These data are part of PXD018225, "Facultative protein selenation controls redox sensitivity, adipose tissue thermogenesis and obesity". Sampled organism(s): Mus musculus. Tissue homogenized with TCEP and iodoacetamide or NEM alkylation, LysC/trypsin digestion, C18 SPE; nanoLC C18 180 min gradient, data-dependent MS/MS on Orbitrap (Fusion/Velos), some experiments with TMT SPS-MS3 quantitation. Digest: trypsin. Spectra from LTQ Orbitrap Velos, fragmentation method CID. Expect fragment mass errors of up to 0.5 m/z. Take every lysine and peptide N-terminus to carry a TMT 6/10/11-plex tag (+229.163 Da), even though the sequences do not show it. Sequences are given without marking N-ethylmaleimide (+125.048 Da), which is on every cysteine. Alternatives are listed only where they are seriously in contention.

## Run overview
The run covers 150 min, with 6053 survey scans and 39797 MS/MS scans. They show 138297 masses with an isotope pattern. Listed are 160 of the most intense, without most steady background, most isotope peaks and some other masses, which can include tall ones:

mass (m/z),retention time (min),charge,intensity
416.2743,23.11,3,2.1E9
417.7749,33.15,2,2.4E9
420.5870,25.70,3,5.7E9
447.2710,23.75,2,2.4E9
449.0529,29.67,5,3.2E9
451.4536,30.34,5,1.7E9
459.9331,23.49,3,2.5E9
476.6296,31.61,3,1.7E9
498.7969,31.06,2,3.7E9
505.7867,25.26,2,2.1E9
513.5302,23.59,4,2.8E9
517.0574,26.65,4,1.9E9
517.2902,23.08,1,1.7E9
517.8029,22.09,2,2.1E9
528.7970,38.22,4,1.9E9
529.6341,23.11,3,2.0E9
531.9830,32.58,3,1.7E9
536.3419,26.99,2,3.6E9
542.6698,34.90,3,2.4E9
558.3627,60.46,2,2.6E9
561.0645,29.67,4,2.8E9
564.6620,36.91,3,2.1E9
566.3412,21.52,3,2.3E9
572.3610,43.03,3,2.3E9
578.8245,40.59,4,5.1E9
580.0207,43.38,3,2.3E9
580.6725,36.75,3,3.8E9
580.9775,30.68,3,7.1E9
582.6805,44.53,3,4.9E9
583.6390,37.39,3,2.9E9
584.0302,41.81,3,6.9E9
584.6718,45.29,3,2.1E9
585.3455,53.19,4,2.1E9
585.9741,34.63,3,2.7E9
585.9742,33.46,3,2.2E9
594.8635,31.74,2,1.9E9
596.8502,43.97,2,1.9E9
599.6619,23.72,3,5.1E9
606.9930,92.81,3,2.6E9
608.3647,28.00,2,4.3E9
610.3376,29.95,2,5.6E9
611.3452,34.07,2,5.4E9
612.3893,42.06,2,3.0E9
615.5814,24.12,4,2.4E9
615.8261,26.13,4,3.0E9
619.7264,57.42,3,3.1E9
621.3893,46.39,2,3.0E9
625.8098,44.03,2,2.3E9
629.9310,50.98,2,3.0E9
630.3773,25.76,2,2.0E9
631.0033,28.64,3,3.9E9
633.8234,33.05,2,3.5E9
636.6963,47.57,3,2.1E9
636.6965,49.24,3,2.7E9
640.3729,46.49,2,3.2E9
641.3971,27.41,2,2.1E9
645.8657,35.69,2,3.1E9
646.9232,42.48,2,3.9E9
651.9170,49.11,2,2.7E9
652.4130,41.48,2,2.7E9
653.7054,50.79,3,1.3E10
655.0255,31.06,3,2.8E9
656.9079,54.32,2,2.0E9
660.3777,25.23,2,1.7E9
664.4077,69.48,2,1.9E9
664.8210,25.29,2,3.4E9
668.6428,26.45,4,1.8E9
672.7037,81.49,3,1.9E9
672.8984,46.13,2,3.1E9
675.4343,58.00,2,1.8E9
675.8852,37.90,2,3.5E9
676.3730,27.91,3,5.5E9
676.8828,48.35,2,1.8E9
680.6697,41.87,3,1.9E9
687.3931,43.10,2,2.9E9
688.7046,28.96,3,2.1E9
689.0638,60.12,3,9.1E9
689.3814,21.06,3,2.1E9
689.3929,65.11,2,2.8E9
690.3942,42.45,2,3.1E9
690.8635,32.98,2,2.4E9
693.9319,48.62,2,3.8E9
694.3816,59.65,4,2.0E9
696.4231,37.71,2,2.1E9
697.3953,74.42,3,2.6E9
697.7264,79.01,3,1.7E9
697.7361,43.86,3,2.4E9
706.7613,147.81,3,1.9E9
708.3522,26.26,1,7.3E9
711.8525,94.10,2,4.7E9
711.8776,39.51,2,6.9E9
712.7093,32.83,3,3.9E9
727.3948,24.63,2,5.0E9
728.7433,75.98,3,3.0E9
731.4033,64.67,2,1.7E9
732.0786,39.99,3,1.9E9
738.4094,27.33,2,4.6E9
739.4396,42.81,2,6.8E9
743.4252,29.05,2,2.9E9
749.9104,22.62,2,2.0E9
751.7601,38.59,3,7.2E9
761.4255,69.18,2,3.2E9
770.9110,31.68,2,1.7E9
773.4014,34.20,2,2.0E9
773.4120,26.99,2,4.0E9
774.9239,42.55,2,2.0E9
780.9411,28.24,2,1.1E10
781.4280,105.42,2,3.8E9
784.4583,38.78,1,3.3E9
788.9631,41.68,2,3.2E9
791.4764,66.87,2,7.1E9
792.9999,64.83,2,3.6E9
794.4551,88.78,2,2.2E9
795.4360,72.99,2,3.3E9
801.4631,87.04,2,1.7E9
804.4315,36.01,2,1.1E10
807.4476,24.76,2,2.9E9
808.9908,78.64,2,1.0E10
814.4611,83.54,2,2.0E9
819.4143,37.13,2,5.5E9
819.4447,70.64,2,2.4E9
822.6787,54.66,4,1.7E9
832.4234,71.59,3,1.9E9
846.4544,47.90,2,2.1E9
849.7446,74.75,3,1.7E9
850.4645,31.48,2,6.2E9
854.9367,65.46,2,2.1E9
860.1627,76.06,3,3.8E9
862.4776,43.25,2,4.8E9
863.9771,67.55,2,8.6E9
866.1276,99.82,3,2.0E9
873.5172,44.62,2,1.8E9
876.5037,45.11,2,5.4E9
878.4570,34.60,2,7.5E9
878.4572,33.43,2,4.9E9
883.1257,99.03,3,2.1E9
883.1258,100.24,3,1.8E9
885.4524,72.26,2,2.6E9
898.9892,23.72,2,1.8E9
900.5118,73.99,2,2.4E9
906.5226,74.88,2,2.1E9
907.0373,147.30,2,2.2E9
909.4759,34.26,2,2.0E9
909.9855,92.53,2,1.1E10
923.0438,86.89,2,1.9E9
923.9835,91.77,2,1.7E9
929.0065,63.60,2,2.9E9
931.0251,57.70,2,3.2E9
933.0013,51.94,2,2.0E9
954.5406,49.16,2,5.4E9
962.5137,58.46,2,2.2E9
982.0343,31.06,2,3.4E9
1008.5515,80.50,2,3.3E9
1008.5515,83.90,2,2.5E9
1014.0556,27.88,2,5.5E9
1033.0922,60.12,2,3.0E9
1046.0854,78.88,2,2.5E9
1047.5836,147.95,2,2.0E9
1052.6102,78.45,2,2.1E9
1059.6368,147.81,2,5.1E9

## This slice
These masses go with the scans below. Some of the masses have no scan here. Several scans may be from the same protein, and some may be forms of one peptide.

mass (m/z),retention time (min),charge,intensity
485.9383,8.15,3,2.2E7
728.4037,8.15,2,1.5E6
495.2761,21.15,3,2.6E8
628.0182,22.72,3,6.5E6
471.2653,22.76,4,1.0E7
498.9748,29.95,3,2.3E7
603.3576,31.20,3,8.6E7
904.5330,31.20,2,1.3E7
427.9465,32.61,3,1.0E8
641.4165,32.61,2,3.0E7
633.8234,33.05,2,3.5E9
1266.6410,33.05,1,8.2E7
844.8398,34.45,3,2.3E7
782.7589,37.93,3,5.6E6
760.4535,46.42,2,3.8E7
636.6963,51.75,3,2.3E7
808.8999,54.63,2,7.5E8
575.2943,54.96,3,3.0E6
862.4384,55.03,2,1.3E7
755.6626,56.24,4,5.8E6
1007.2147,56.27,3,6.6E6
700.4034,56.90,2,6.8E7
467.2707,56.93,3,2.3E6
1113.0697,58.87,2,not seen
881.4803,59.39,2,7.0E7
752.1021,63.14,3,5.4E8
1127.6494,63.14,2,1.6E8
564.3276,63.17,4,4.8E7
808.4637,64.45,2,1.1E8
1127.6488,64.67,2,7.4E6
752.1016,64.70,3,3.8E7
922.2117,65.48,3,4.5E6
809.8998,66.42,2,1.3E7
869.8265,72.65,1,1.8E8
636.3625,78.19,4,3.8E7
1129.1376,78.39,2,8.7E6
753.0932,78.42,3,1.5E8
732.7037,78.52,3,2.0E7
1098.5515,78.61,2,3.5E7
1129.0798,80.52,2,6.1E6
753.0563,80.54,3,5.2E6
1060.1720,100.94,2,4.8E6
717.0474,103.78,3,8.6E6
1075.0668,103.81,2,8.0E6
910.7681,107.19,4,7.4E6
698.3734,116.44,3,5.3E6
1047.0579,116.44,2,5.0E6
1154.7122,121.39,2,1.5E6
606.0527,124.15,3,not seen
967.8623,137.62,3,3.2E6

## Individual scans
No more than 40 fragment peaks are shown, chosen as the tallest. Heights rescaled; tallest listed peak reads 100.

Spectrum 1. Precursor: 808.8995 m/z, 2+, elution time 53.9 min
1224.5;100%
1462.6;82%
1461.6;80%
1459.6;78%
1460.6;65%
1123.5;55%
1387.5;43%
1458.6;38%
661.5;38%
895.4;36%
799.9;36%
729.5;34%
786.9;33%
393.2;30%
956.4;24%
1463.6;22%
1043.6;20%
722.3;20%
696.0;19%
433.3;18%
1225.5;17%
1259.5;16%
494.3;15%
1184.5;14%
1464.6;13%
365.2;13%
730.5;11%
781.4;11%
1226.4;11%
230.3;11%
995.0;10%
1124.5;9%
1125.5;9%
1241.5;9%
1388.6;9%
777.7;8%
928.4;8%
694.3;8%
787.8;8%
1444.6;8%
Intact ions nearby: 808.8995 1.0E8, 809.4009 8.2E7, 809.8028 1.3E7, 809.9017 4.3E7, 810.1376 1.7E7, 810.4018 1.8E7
Ion assignments:
- 365.2: a1
- 393.2: b1
- 433.3: y2
- 494.3: b2
- 661.5: y3
- 694.3: a3
- 722.3: b3
- 781.4: a4
- 799.9: p-H2O^2+
- 895.4: y5
- 928.4: a5
- 956.4: b5
- 1123.5: y6
- 1124.5: y6 isotope
- 1184.5: b6
- 1224.5: y7
- 1225.5: y7 isotope
- 1241.5: b7
Best hit: YTCSFCGK 0.99
Source protein: Large ribosomal subunit protein eL43 (Rpl37a, P61514)

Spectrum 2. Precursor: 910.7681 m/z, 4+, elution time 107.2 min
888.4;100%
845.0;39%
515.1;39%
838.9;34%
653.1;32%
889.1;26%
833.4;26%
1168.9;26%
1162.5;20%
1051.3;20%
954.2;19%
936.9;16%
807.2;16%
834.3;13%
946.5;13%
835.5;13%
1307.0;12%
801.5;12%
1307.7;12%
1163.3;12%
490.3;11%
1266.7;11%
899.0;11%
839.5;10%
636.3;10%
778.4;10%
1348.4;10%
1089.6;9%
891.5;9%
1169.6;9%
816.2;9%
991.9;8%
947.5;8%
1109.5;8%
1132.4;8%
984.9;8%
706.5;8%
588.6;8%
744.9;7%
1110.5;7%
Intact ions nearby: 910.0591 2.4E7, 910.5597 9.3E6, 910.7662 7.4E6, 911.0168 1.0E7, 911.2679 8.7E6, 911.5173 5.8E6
Ion assignments:
- 490.3: y2
- 515.1: b5^2+
- 588.6: b6^2+
- 653.1: b7^2+
- 807.2: b15^3+
- 833.4: y4
- 834.3: y4 isotope
- 845.0: b16^3+
- 899.0: b17^3+
- 936.9: b18^3+
- 946.5: y5
- 947.5: y5 isotope
- 1109.5: y6
- 1168.9: y15^2+
- 1266.7: b16^2+
- 1307.0: y17^2+
Best hit: KVNIDFEPFKPINTSLYLCDNK 0.99
Source protein: Eukaryotic peptide chain release factor subunit 1 (Etf1, Q8BWY3)

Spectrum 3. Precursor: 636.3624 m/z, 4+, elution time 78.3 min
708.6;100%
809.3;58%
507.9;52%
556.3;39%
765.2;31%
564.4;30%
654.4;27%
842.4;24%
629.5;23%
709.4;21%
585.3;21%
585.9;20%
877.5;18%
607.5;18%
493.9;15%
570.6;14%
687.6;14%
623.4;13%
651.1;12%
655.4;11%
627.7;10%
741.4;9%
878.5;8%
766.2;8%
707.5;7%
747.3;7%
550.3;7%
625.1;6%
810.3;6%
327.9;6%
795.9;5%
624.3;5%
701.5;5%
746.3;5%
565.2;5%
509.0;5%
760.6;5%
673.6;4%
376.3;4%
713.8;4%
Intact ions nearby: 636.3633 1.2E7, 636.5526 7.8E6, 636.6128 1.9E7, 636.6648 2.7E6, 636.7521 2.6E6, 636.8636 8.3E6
Ion assignments:
- 376.3: y1
- 507.9: b7^2+
- 556.3: y13^3+
- 564.4: b8^2+
- 585.3: y9^2+
- 687.6: b10^2+
- 708.6: y11^2+
- 746.3: y5
- 765.2: y12^2+
- 877.5: b6
- 878.5: b6 isotope
Best hit: SANFLDHLFVGIPRPSGEK 0.90
Source protein: T-cell immunomodulatory protein (Itfg1, Q99KW9)

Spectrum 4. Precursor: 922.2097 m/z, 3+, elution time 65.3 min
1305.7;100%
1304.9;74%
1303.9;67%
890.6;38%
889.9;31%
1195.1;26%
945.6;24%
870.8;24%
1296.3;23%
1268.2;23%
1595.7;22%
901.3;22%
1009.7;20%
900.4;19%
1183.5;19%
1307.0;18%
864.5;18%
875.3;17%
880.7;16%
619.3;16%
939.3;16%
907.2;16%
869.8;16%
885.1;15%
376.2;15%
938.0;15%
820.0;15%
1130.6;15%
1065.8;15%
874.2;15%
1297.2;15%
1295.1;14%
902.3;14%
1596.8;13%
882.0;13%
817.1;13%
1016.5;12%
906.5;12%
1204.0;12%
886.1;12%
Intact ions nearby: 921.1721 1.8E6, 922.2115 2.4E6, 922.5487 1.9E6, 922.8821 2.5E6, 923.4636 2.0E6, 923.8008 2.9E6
Ion assignments:
- 376.2: y1
- 817.1: y10^2+ or y15^3+
- 864.5: y11-H2O^2+
- 875.3: y5
- 890.6: b4
- 938.0: y12^2+
- 945.6: b11^2+
- 1009.7: b12^2+
- 1130.6: b14^2+
- 1195.1: b15^2+
Best hit: STKDELASLKEQLEEK 0.99
Source protein: Liprin-beta-1 (Ppfibp1, Q8C8U0)

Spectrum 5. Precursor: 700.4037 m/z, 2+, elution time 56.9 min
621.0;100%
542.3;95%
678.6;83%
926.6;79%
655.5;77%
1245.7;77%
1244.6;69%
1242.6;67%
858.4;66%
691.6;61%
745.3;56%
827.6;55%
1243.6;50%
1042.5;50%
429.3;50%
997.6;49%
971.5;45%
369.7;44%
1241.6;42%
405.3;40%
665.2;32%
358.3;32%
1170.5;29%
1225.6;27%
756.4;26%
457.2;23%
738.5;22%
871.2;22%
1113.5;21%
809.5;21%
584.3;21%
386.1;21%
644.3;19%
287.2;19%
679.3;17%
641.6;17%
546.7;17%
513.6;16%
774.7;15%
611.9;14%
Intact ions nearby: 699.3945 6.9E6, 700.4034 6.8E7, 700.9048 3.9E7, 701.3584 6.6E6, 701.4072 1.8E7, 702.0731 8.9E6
Ion assignments:
- 287.2: b1
- 358.3: b2
- 386.1: y2-NH3
- 429.3: b3
- 457.2: y3-NH3
- 542.3: b4
- 644.3: y5
- 655.5: b5
- 691.6: p-H2O^2+
- 738.5: b6-H2O
- 745.3: y6
- 756.4: b6
- 809.5: b7-H2O
- 827.6: b7
- 858.4: y7
- 926.6: b8
- 971.5: y8
- 997.6: b9
- 1042.5: y9
- 1113.5: y10
- 1225.6: b10
Best hit: GAALITAVACR 0.99
Source protein: Hexokinase-2 (Hk2, O08528)

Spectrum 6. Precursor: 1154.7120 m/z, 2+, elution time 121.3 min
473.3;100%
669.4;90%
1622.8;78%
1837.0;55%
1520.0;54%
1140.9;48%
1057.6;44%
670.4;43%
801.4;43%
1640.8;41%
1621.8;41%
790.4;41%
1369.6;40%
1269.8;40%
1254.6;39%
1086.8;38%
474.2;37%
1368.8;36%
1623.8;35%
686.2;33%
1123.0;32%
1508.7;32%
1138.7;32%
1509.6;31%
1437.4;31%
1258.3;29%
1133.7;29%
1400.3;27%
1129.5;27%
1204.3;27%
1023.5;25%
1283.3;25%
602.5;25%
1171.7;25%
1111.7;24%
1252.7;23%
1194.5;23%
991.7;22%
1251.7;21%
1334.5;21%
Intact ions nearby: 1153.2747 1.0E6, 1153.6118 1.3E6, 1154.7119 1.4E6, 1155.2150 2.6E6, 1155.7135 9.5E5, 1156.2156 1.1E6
Ion assignments:
- 473.3: y2
- 474.2: y2 isotope
- 602.5: b3
- 669.4: y4
- 670.4: y4 isotope
- 790.4: b5
- 1057.6: b8
- 1138.7: y9
- 1251.7: y10 or b10-H2O
- 1252.7: b10-NH3
- 1269.8: b10
- 1368.8: b11
Best hit: QMLSTPGIIVVGTIPVPK 0.90
Source protein: Cancer-related nucleoside-triphosphatase homolog (Ntpcr, Q9CQA9)

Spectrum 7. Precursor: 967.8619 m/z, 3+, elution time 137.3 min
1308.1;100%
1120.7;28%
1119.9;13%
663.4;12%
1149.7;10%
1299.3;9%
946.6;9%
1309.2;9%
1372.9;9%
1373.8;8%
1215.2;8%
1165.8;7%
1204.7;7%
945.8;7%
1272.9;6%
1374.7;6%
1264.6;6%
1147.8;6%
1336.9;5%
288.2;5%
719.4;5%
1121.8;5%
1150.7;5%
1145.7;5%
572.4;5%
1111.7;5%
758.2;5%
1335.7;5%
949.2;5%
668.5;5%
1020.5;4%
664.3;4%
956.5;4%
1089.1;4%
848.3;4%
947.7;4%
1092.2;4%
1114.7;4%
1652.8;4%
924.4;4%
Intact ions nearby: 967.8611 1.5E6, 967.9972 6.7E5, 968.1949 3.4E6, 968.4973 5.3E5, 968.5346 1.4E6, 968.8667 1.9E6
Ion assignments:
- 288.2: y2
- 572.4: b3
- 663.4: y5
- 664.3: y5 isotope
- 668.5: y9^2+
- 719.4: b4
- 848.3: b5
- 946.6: b6-NH3
- 947.7: b6-NH3 isotope
- 1020.5: y6
- 1092.2: y16^2+
- 1119.9: b15^2+
- 1165.8: y17^2+
- 1204.7: y8
- 1272.9: y19^2+
- 1308.1: b18^2+
- 1335.7: y9
Best hit: QTLFEDSFQQIMALKPYDLR 0.90
Source protein: NEDD4-like E3 ubiquitin-protein ligase WWP1 (Wwp1, Q8BZZ3)

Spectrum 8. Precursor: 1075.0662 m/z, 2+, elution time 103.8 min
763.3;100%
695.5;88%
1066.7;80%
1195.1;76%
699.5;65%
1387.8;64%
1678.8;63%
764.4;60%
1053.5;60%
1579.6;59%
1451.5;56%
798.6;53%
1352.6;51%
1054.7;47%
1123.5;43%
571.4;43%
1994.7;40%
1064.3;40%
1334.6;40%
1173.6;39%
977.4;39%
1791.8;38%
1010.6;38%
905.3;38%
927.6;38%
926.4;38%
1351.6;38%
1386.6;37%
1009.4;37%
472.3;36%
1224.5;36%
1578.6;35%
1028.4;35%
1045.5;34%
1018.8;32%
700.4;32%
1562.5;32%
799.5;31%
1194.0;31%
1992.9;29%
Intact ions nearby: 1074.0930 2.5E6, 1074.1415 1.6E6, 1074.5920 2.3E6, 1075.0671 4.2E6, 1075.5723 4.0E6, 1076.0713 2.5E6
Ion assignments:
- 472.3: b2
- 571.4: b3
- 699.5: b4
- 700.4: b4 isotope
- 763.3: y6
- 764.4: y6 isotope
- 798.6: b5
- 799.5: b5 isotope
- 926.4: b6
- 1009.4: y8
- 1010.6: b7-NH3
- 1351.6: y11
- 1386.6: b10
- 1578.6: y13
Best hit: ELVQVQTLMDNMTLER 0.90
Source protein: Early endosome antigen 1 (Eea1, Q8BL66)

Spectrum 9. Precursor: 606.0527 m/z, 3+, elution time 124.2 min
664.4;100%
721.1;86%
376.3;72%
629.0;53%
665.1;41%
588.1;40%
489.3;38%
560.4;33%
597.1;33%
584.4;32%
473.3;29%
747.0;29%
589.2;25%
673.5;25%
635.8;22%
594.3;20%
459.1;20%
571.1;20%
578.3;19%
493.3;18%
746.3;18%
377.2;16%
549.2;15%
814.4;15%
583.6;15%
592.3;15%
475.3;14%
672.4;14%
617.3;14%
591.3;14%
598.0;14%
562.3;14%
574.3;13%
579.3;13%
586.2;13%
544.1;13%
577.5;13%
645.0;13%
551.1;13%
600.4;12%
Ion assignments:
- 376.3: y1
- 377.2: y1 isotope
- 489.3: y2
- 560.4: y3
- 584.4: b3
- 600.4: p-H2O^3+
- 629.0: b9^2+
- 664.4: b10^2+
- 673.5: y10^2+
- 721.1: b11^2+
Best hit: QLIPIFTDVALK 0.90
Source protein: General transcription factor 3C polypeptide 4 (Gtf3c4, Q8BMQ2)

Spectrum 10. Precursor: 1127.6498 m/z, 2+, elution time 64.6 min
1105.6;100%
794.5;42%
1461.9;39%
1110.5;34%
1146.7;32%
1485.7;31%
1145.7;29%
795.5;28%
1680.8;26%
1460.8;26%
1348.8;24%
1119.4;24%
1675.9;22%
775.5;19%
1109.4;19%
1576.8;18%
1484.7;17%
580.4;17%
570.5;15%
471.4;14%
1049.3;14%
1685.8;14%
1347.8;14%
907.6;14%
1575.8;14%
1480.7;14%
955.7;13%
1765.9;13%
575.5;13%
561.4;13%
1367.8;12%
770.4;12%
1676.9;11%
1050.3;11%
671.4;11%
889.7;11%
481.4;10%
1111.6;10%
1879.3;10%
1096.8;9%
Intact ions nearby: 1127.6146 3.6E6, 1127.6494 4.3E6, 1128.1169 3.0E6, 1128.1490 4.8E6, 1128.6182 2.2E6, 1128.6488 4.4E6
Ion assignments:
- 481.4: b2
- 561.4: y4
- 580.4: b3
- 775.5: y6
- 794.5: b5
- 795.5: b5 isotope
- 907.6: b6
- 1109.4: b8
- 1145.7: y10
- 1347.8: y12
- 1348.8: b11-H2O
- 1460.8: y13
- 1461.9: b12-H2O
- 1575.8: y14
- 1675.9: b14-H2O
Best hit: NHVVDISDSGLITIAGGK 0.99
Source protein: Glycerol-3-phosphate dehydrogenase, mitochondrial (Gpd2, Q64521)

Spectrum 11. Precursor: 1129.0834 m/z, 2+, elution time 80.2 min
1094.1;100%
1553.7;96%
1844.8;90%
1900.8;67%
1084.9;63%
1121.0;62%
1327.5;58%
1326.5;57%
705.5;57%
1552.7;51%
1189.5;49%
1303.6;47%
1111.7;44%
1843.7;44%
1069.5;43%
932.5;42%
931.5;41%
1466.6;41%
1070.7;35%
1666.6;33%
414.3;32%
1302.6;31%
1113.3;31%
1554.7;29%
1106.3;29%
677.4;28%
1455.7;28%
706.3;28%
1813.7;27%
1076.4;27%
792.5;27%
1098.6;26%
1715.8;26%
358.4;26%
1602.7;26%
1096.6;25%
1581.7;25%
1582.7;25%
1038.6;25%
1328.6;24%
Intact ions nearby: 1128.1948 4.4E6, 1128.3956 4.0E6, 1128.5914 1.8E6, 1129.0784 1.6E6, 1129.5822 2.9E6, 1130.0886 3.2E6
Ion assignments:
- 358.4: b1
- 414.3: y4
- 677.4: a4
- 705.5: b4
- 706.3: b4 isotope
- 792.5: b5
- 931.5: y8
- 1069.5: b7
- 1098.6: a8
- 1121.0: p-NH3^2+
- 1302.6: y12
- 1326.5: b10
- 1327.5: b10 isotope
- 1552.7: y14
- 1843.7: b14
Best hit: QSFLSYNGAEQFLEPARA 0.90
Source protein: ATP-binding cassette sub-family B member 10, mitochondrial (Abcb10, Q9JI39)

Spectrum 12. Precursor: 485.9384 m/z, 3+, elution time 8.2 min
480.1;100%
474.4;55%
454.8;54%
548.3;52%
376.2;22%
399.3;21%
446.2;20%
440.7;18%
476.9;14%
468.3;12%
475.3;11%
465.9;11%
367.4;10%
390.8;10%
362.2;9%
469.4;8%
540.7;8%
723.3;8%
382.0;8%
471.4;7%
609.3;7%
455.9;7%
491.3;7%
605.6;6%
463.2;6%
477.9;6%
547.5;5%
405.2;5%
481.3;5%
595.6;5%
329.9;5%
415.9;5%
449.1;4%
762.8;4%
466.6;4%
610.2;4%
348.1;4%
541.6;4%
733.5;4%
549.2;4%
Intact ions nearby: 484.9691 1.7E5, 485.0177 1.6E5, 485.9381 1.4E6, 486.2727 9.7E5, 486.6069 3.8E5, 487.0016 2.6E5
Ion assignments:
- 362.2: b4^2+
- 367.4: y5^2+
- 376.2: y1
- 390.8: b5^2+
- 446.2: b6-NH3^2+ or b6-H2O^2+
- 454.8: b6^2+
- 474.4: b7-H2O^2+
- 480.1: p-H2O^3+
- 491.3: y2
- 540.7: b8^2+
- 548.3: y3
- 549.2: y3 isotope
- 609.3: b3
- 723.3: b4
- 733.5: y5
Best hit: HIENGQGDK 0.99
Source protein: Acyl-CoA synthetase short-chain family member 3, mitochondrial (Acss3, Q14DH7)

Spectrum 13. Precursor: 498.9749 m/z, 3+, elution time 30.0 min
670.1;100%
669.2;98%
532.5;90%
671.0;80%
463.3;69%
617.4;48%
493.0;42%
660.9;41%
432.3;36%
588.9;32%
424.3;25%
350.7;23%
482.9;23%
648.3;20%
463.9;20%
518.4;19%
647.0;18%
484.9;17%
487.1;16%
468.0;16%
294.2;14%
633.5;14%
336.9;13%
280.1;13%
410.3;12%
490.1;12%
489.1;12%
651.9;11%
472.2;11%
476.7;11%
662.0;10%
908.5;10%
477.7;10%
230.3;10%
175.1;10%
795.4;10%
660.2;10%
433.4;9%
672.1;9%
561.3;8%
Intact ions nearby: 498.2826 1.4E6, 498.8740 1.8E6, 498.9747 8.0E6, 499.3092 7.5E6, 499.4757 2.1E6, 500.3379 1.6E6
Ion assignments:
- 175.1: y1
- 294.2: b1^2+
- 350.7: b2^2+
- 424.3: b3^2+
- 432.3: y4
- 433.4: y4 isotope
- 468.0: b4^2+
- 493.0: p-H2O^3+
- 532.5: b5^2+
- 561.3: y5
- 588.9: b6^2+
- 617.4: b7^2+
- 648.3: y6
- 651.9: b8-H2O^2+
- 660.9: b8^2+
- 795.4: y7
- 908.5: y8
Best hit: KLFSELGSR 0.99
Source protein: Protein FAM3A (Fam3a, Q9D8T0)

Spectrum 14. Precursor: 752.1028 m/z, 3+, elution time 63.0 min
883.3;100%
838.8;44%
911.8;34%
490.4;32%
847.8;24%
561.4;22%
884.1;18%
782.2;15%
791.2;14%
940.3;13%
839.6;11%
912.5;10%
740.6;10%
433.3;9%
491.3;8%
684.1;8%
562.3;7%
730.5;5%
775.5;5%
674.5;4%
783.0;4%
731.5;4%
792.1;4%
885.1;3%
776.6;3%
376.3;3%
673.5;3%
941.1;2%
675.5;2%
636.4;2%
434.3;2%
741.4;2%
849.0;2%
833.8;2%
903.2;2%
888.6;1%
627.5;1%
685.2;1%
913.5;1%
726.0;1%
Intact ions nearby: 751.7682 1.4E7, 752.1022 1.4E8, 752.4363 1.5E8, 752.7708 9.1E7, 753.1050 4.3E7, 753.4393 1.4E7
Ion assignments:
- 376.3: y1
- 433.3: y2
- 434.3: y2 isotope
- 490.4: y3
- 491.3: y3 isotope
- 561.4: y4
- 684.1: b11^2+
- 740.6: b12^2+
- 775.5: y6
- 776.6: y6 isotope
- 782.2: b13-H2O^2+
- 791.2: b13^2+
- 847.8: b14^2+
- 883.3: b15^2+
- 911.8: b16^2+
- 940.3: b17^2+
Best hit: NHVVDISDSGLITIAGGK 0.99
Source protein: Glycerol-3-phosphate dehydrogenase, mitochondrial (Gpd2, Q64521)

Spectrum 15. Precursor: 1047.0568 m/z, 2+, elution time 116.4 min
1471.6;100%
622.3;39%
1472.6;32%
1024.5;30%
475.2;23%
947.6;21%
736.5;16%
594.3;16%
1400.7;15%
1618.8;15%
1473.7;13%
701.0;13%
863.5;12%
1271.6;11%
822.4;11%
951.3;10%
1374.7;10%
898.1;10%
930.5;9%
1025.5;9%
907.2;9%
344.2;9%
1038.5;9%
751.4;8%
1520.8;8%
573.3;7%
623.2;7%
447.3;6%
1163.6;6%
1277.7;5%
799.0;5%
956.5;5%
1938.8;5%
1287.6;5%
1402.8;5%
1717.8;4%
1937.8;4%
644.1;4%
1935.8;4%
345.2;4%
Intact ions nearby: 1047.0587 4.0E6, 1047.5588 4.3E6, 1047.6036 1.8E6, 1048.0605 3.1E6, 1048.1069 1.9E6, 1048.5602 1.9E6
Ion assignments:
- 344.2: b1
- 447.3: a2
- 475.2: b2
- 573.3: y7-H2O^2+
- 594.3: a3
- 622.3: b3
- 623.2: b3 isotope
- 736.5: y10^2+
- 751.4: y3
- 822.4: y4
- 930.5: b6
- 951.3: y5
- 1163.6: y7
- 1271.6: b9
- 1277.7: y8
- 1374.7: y9
- 1471.6: y10
- 1472.6: y10 isotope
- 1618.8: y11
- 1717.8: b12
Best hit: NMFPPNLVEACFK 0.99
Source protein: Excitatory amino acid transporter 4 (Slc1a6, O35544) (or a close relative)

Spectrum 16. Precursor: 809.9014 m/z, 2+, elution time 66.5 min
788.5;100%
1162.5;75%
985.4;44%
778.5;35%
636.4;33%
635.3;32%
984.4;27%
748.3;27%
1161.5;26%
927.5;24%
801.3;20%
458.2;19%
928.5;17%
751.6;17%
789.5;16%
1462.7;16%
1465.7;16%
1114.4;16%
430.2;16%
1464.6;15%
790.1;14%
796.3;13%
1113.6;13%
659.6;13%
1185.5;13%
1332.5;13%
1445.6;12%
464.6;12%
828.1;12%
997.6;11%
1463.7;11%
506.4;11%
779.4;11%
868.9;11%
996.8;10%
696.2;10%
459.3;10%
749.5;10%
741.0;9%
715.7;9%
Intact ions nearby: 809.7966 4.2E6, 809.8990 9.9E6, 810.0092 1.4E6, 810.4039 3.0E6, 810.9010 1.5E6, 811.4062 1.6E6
Ion assignments:
- 430.2: a1
- 458.2: b1
- 506.4: y4
- 635.3: y5
- 984.4: b5
- 1113.6: b6
- 1161.5: y9
Best hit: CPWQDEAFIR 0.90
Source protein: Adenylate cyclase type 6 (Adcy6, Q01341)

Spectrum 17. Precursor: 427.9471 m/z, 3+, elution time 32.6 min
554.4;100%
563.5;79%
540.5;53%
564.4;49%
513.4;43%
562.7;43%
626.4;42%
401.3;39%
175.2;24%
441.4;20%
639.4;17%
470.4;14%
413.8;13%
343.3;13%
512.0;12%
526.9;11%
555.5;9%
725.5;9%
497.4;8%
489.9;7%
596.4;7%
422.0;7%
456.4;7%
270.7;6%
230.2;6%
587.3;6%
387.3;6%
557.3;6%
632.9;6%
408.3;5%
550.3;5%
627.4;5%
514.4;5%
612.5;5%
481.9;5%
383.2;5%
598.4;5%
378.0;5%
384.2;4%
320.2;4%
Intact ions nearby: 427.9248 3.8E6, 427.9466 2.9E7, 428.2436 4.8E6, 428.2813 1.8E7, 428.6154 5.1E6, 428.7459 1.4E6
Ion assignments:
- 175.2: y1
- 343.3: b1
- 383.2: y3-H2O
- 401.3: y3
- 413.8: y7^2+
- 441.4: b6^2+
- 456.4: b2
- 470.4: y8^2+
- 489.9: b7^2+
- 513.4: b3
- 514.4: b3 isotope
- 554.4: b8^2+
- 557.3: y4
- 626.4: b4
- 627.4: b4 isotope
- 639.4: y5-NH3
- 725.5: b5
Best hit: LLGLVRPER 0.99
Source protein: ATP-binding cassette sub-family B member 10, mitochondrial (Abcb10, Q9JI39)

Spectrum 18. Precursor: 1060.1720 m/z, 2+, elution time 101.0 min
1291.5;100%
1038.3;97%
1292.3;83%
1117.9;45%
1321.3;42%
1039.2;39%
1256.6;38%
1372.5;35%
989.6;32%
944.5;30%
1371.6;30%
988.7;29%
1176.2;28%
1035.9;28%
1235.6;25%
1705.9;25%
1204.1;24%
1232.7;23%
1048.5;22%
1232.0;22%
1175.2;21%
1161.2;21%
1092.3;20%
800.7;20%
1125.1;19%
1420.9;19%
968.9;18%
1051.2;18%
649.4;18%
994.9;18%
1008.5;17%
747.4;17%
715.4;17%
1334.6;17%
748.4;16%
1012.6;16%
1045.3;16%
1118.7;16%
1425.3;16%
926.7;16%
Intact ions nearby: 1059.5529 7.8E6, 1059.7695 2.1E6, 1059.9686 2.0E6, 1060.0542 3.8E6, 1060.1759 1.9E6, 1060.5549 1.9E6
Ion assignments: -
Best hit: unidentified

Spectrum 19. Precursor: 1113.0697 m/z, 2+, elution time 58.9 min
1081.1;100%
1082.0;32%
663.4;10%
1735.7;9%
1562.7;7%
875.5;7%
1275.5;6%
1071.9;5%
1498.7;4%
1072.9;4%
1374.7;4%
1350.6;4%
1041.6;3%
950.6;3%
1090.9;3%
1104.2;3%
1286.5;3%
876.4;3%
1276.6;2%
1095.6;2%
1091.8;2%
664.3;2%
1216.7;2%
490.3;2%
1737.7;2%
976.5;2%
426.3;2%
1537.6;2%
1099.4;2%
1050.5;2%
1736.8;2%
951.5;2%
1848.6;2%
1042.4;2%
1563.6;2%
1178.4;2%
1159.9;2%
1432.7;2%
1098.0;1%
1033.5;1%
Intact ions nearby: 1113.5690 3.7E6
Ion assignments:
- 490.3: b2
- 663.4: y4
- 664.3: y4 isotope
- 875.5: y6
- 876.4: y6 isotope
- 950.6: b6
- 951.5: b6 isotope
- 976.5: y7
- 1104.2: p-H2O^2+
- 1275.5: y9
- 1276.6: y9 isotope
- 1350.6: b9
- 1374.7: y10
- 1537.6: y11
- 1562.7: b11
- 1563.6: b11 isotope
- 1735.7: y13
- 1736.8: y13 isotope
Best hit: M[Oxidation]LPTYVCATPDGTEK 0.99
Source protein: Hexokinase-2 (Hk2, O08528)

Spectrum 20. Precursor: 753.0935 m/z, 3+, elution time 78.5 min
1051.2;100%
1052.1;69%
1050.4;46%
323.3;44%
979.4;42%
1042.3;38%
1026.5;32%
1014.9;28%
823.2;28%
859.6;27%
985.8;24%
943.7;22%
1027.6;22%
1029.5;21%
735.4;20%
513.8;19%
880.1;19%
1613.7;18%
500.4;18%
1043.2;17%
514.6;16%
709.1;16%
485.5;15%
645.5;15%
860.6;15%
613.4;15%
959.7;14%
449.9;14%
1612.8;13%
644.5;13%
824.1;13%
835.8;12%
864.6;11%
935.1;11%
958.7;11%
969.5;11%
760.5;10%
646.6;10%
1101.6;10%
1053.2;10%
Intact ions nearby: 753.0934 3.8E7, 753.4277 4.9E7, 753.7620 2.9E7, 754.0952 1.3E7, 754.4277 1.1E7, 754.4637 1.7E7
Ion assignments:
- 323.3: y3^2+
- 449.9: b6^2+
- 485.5: b7^2+
- 500.4: b3
- 513.8: b8^2+
- 613.4: b4
- 645.5: y3
- 709.1: y12^2+
- 760.5: y4
- 823.2: y13^2+
- 859.6: y5
- 860.6: y5 isotope
- 943.7: y15^2+
- 958.7: y6
- 969.5: b7
- 979.4: y16^2+
- 985.8: b15^2+
- 1026.5: b8
- 1027.6: b8 isotope
- 1042.3: b16^2+
- 1612.8: b14
Best hit: AAQLCGAGMAAVVDKIR 0.99
Source protein: Hexokinase-2 (Hk2, O08528)

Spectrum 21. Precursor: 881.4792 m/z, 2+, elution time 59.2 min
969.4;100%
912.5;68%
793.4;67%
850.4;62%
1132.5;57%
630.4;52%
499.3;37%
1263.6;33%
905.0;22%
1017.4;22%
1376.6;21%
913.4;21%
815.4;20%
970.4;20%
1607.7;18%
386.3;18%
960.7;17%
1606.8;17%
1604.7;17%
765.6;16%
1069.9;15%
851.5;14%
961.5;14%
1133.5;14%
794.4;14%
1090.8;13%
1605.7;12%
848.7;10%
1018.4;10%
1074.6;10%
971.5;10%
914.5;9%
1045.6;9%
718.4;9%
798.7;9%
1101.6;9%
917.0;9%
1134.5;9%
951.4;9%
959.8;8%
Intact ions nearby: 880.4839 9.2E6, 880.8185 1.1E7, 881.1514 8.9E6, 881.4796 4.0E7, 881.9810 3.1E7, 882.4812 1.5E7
Ion assignments:
- 386.3: b2
- 499.3: b3
- 630.4: b4
- 718.4: y4
- 793.4: b5
- 794.4: b5 isotope
- 815.4: y5
- 850.4: b6
- 851.5: b6 isotope
- 912.5: y6
- 913.4: y6 isotope
- 969.4: y7
- 970.4: y7 isotope
- 1101.6: b9
- 1132.5: y8
- 1133.5: y8 isotope
- 1263.6: y9
- 1376.6: y10
Best hit: GVLMYGPPGCGK 0.99
Source protein: 26S proteasome regulatory subunit 6B (Psmc4, P54775)

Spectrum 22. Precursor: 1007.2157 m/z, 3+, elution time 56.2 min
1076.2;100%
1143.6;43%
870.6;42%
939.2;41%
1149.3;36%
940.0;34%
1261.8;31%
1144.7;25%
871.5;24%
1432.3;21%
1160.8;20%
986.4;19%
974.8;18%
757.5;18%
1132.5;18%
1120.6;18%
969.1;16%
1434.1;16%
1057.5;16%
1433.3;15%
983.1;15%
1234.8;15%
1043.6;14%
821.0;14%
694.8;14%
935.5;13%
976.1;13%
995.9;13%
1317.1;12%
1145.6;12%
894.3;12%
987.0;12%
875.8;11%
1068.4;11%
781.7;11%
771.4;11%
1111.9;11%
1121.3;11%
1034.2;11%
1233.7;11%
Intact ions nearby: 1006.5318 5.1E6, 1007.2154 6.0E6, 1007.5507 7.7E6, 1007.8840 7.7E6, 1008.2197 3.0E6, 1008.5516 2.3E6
Ion assignments:
- 694.8: b14^2+
- 757.5: y7
- 781.7: b6
- 870.6: y8
- 871.5: y8 isotope
- 894.3: y17^2+
- 935.5: b8
- 939.2: b18^2+
- 1132.5: b22^2+
- 1143.6: y11
- 1144.7: y11 isotope
- 1160.8: b23^2+
- 1233.7: b12
Best hit: RIPGAGPGPGSGPGPTYQSADLGPTLLTR 0.90
Source protein: Peroxisomal membrane protein PEX13 (Pex13, Q9D0K1)

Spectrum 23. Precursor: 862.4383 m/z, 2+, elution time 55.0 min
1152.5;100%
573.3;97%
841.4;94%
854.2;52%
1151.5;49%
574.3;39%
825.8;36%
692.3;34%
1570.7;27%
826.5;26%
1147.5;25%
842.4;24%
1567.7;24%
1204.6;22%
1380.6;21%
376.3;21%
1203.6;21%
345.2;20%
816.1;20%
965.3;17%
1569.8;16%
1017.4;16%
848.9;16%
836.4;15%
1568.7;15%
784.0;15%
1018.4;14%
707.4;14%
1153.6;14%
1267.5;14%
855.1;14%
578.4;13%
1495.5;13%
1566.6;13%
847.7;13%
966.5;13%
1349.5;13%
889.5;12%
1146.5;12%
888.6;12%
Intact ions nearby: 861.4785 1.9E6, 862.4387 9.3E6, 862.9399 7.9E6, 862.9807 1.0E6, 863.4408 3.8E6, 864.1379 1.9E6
Ion assignments:
- 345.2: b1
- 376.3: y1
- 573.3: b3
- 574.3: b3 isotope
- 578.4: y3
- 707.4: y4
- 836.4: y5
- 1017.4: b6
- 1146.5: b7
- 1151.5: y7
Best hit: DLDWEEEMAK 0.99
Source protein: Acyl-CoA synthetase short-chain family member 3, mitochondrial (Acss3, Q14DH7)

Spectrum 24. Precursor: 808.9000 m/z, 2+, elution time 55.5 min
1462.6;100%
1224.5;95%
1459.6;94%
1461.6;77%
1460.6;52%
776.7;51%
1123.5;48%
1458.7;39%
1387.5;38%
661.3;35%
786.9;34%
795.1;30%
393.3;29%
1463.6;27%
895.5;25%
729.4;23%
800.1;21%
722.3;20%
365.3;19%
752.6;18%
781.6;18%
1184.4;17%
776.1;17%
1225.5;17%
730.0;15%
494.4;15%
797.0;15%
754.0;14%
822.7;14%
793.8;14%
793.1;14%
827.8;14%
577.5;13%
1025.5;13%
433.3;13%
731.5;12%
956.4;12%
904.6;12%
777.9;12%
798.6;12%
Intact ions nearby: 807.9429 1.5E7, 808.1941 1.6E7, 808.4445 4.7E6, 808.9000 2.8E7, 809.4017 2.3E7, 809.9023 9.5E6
Same precursor as scan 1, but 2 min later. Shared peaks include scan 1's b3, b5, b6, y2, y3, y5, y6 and y7.
Ion assignments:
- 365.3: a1
- 393.3: b1
- 433.3: y2
- 494.4: b2
- 661.3: y3
- 722.3: b3
- 800.1: p-H2O^2+
- 895.5: y5
- 956.4: b5
- 1123.5: y6
- 1184.4: b6
- 1224.5: y7
- 1225.5: y7 isotope
Best hit: YTCSFCGK 0.99
Source protein: Large ribosomal subunit protein eL43 (Rpl37a, P61514)

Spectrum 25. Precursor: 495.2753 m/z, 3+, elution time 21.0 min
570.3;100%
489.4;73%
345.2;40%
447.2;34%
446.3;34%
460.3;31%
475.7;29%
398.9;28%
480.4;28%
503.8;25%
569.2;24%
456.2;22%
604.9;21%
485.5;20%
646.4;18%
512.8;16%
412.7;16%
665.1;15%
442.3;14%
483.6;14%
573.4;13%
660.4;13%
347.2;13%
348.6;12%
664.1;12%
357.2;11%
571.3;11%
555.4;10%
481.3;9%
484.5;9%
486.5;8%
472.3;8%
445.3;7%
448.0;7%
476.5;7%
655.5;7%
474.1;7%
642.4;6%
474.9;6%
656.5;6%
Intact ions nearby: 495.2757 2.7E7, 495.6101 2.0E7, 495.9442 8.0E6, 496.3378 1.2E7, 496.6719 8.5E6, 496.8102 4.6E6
Ion assignments: -
Best hit: none found

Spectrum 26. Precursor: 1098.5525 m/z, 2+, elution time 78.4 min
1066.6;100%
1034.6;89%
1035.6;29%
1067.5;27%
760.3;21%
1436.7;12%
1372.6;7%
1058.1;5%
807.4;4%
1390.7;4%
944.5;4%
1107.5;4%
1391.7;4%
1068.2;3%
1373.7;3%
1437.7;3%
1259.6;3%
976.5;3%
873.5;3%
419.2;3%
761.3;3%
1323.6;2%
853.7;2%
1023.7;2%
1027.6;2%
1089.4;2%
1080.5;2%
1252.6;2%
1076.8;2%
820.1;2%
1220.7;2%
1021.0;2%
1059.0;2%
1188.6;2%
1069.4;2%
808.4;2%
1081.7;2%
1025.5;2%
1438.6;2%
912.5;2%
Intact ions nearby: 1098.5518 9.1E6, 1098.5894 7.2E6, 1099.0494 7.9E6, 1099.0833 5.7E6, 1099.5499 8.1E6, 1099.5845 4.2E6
Ion assignments:
- 419.2: y3
- 760.3: y6
- 761.3: y6 isotope
- 873.5: y7
- 944.5: y8
- 976.5: b6
- 1107.5: y9
- 1252.6: b8
- 1323.6: b9
- 1436.7: b10
- 1437.7: b10 isotope
Best hit: VEM[Oxidation]ENQIYAIPEDIMR 0.90
Source protein: Hexokinase-2 (Hk2, O08528)

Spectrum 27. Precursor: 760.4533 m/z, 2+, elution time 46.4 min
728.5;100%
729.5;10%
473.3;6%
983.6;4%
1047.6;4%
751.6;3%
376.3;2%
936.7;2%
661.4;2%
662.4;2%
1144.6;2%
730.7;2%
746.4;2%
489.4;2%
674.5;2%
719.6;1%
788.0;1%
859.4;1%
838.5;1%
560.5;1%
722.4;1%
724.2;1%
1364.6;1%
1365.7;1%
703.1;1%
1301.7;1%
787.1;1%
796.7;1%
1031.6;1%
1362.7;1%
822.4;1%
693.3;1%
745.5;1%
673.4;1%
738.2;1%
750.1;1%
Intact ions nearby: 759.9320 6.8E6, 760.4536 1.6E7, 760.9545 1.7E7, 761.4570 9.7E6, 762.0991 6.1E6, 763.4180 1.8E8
Ion assignments:
- 376.3: y1
- 473.3: b3
- 751.6: p-H2O^2+
- 1047.6: y7
Best hit: AGDM[Oxidation]LNLALK 0.90
Source protein: Peroxisomal membrane protein PEX13 (Pex13, Q9D0K1)

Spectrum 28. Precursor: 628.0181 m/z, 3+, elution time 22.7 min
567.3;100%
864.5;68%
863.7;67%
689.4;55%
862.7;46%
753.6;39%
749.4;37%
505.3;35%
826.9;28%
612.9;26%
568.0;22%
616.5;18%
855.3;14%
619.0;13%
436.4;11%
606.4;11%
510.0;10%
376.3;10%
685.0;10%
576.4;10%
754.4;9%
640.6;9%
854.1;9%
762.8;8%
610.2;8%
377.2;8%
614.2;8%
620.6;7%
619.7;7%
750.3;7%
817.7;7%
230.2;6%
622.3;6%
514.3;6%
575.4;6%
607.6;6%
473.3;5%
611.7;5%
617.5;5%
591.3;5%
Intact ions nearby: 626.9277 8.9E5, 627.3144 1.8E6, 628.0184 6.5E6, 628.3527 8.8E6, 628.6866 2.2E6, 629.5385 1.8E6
Ion assignments:
- 376.3: y1
- 436.4: b3^2+
- 505.3: y2
- 510.0: b4^2+
- 514.3: b2
- 567.3: b5^2+
- 620.6: y3
- 622.3: p-H2O^3+
- 685.0: y7^2+
- 689.4: b7^2+
- 749.4: y4
- 750.3: y4 isotope
- 753.6: y8^2+
- 864.5: y5
Best hit: FHKFDEDEK 0.99
Source protein: Glycerol-3-phosphate dehydrogenase, mitochondrial (Gpd2, Q64521)

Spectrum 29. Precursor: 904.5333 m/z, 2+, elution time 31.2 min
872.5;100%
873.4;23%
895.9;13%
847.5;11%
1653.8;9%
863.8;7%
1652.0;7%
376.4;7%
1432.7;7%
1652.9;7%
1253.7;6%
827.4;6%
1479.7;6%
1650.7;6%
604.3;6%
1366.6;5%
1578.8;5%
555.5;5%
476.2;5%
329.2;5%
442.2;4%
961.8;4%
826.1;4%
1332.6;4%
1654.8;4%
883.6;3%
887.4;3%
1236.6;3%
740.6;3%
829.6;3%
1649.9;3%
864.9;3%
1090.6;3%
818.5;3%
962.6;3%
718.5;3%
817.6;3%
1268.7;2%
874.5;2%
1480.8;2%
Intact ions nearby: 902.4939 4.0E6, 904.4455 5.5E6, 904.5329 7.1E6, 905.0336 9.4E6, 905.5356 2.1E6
Ion assignments:
- 329.2: b1
- 376.4: y1
- 442.2: b2
- 555.5: b3
- 718.5: b4
- 740.6: y10^2+
- 847.5: y5
- 961.8: b6
- 962.6: b6 isotope
- 1090.6: y7
- 1236.6: y8-NH3
- 1253.7: y8
- 1366.6: y9
- 1432.7: b10
- 1479.7: y10
- 1480.8: y10 isotope
Best hit: VLIYSRPNMEK 0.99
Source protein: Acyl-CoA synthetase short-chain family member 3, mitochondrial (Acss3, Q14DH7)

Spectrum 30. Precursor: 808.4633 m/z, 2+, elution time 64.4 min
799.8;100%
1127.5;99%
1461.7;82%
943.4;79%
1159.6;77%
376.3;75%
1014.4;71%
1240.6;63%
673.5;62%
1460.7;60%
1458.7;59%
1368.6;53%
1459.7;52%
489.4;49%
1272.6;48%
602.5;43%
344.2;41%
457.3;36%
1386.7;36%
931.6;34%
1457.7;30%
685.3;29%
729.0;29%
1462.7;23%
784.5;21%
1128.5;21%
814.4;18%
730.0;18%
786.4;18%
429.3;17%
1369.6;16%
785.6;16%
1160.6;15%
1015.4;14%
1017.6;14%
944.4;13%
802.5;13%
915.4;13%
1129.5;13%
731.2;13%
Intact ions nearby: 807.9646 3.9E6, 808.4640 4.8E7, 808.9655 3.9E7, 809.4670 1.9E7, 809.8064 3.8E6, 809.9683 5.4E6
Ion assignments:
- 344.2: b1
- 376.3: y1
- 429.3: a2
- 457.3: b2
- 489.4: y2
- 602.5: y3
- 673.5: y4
- 685.3: b3
- 784.5: y5-H2O
- 786.4: a4
- 799.8: p-H2O^2+
- 802.5: y5
- 814.4: b4
- 915.4: a5
- 931.6: y6
- 943.4: b5
- 944.4: b5 isotope
- 1014.4: b6
- 1015.4: b6 isotope
- 1127.5: b7
- 1128.5: b7 isotope
- 1159.6: y7
- 1160.6: y7 isotope
- 1240.6: b8
- 1272.6: y8
Best hit: NLCEEALLK 0.99
Source protein: Armadillo repeat-containing protein 1 (Armc1, Q9D7A8)

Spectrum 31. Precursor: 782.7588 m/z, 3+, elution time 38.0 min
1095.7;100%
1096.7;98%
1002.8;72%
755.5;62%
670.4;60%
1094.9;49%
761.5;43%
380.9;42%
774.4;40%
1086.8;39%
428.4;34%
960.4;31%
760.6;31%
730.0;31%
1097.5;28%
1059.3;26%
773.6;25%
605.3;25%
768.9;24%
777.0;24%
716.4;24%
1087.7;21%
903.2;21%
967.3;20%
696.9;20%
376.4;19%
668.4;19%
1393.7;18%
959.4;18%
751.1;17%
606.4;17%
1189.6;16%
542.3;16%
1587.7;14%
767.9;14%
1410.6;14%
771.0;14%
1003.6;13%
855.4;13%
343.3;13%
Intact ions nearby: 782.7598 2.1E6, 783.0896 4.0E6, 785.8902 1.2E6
Ion assignments:
- 343.3: b1
- 380.9: y3^2+
- 428.4: b6^2+
- 542.3: b3
- 670.4: b4
- 696.9: y9^2+
- 760.6: y3
- 777.0: p-H2O^3+
- 855.4: b6
- 903.2: y13^2+
- 967.3: y14^2+
- 1002.8: y15^2+
- 1086.8: b15^2+
Best hit: LAQQNAVTSLSEDCKR 0.99
Source protein: Protein-tyrosine kinase 2-beta (Ptk2b, Q9QVP9)

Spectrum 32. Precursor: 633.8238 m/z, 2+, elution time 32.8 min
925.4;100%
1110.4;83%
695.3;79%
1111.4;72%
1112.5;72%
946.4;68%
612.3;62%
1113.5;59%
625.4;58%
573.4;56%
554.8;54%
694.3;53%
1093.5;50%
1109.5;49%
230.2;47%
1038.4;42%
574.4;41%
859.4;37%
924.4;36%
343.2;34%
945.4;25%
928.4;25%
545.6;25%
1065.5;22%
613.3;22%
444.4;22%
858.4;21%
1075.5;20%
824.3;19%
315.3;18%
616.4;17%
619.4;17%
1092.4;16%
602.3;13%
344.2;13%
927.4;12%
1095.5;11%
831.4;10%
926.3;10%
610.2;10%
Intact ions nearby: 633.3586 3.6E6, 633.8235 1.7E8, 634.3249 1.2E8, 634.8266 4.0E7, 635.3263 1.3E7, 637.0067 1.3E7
Ion assignments:
- 315.3: a1
- 343.2: b1
- 444.4: b2
- 573.4: b3
- 602.3: a4
- 612.3: b4-H2O
- 613.3: b4-H2O isotope
- 694.3: y5
- 858.4: b5
- 924.4: y7
- 927.4: b6-H2O
- 945.4: b6
- 1092.4: b7
Best hit: LTEGCSFR 0.99
Source protein: Small ribosomal subunit protein eS27 (Rps27, Q6ZWU9) (or a close relative)

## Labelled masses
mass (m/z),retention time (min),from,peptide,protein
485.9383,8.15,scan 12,HIENGQGDK,Acss3
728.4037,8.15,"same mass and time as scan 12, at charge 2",HIENGQGDK,Acss3
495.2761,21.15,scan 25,unassigned,-
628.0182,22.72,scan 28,FHKFDEDEK,Gpd2
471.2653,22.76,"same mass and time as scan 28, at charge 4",FHKFDEDEK,Gpd2
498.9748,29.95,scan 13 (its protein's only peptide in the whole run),KLFSELGSR,Fam3a (rests on one peptide)
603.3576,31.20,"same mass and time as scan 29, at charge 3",VLIYSRPNMEK,Acss3
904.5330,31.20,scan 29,VLIYSRPNMEK,Acss3
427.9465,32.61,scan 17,LLGLVRPER,Abcb10
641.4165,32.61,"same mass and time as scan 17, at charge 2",LLGLVRPER,Abcb10
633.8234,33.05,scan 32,LTEGCSFR,Rps27 (or a close relative)
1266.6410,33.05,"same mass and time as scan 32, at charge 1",LTEGCSFR,Rps27 (or a close relative)
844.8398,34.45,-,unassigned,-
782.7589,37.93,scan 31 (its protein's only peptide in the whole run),LAQQNAVTSLSEDCKR,Ptk2b (rests on one peptide)
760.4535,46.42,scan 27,AGDM[Oxidation]LNLALK,Pex13
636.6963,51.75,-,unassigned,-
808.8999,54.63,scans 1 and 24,YTCSFCGK,Rpl37a
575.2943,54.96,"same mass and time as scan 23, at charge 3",DLDWEEEMAK,Acss3
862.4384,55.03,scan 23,DLDWEEEMAK,Acss3
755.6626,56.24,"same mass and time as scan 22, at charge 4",RIPGAGPGPGSGPGPTYQSADLGPTLLTR,Pex13
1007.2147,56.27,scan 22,RIPGAGPGPGSGPGPTYQSADLGPTLLTR,Pex13
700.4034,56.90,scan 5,GAALITAVACR,Hk2
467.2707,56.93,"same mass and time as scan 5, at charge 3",GAALITAVACR,Hk2
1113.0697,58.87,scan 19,M[Oxidation]LPTYVCATPDGTEK,Hk2
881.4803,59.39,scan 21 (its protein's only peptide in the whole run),GVLMYGPPGCGK,Psmc4 (rests on one peptide)
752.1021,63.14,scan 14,NHVVDISDSGLITIAGGK,Gpd2
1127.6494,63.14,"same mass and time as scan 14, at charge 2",NHVVDISDSGLITIAGGK,Gpd2
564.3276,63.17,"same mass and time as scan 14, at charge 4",NHVVDISDSGLITIAGGK,Gpd2
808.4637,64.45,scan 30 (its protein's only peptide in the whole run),NLCEEALLK,Armc1 (rests on one peptide)
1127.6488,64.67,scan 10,NHVVDISDSGLITIAGGK,Gpd2
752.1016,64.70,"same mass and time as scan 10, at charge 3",NHVVDISDSGLITIAGGK,Gpd2
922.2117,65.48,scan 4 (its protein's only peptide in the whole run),STKDELASLKEQLEEK,Ppfibp1 (rests on one peptide)
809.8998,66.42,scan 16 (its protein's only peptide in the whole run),CPWQDEAFIR,Adcy6 (rests on one peptide)
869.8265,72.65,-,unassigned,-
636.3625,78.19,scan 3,SANFLDHLFVGIPRPSGEK,Itfg1
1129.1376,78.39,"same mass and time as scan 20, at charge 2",AAQLCGAGMAAVVDKIR,Hk2
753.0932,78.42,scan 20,AAQLCGAGMAAVVDKIR,Hk2
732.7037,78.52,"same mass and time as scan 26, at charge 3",VEM[Oxidation]ENQIYAIPEDIMR,Hk2
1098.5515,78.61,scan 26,VEM[Oxidation]ENQIYAIPEDIMR,Hk2
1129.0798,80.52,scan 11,QSFLSYNGAEQFLEPARA,Abcb10
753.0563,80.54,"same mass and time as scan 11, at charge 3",QSFLSYNGAEQFLEPARA,Abcb10
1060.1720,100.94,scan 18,unassigned,-
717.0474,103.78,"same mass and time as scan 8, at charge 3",ELVQVQTLMDNMTLER,Eea1
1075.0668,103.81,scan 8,ELVQVQTLMDNMTLER,Eea1
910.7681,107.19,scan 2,KVNIDFEPFKPINTSLYLCDNK,Etf1
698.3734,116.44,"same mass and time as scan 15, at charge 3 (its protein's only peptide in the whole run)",NMFPPNLVEACFK,Slc1a6 (or a close relative) (rests on one peptide)
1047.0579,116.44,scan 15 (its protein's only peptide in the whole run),NMFPPNLVEACFK,Slc1a6 (or a close relative) (rests on one peptide)
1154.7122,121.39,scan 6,QMLSTPGIIVVGTIPVPK,Ntpcr
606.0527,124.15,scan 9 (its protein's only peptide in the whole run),QLIPIFTDVALK,Gtf3c4 (rests on one peptide)
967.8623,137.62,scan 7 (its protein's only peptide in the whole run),QTLFEDSFQQIMALKPYDLR,Wwp1 (rests on one peptide)

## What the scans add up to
- Scans 5, 19, 20 and 26: 4 peptides of Hexokinase-2 (Hk2, O08528). These scans cover residues 105-120, 511-525, 830-846 and 900-910 of its 917 residues.
- Scans 10, 14 and 28: 2 peptides of Glycerol-3-phosphate dehydrogenase, mitochondrial (Gpd2, Q64521). These scans cover residues 419-436 and 632-640 of its 727 residues.
- Scans 11 and 17: 2 peptides of ATP-binding cassette sub-family B member 10, mitochondrial (Abcb10, Q9JI39). These scans cover residues 125-133 and 698-715 of its 715 residues.
- Scans 12, 23 and 29: 3 peptides of Acyl-CoA synthetase short-chain family member 3, mitochondrial (Acss3, Q14DH7). These scans cover residues 115-123, 247-257 and 265-274 of its 682 residues.
- Scans 22 and 27: 2 peptides of Peroxisomal membrane protein PEX13 (Pex13, Q9D0K1). These scans cover residues 16-44 and 297-306 of its 405 residues.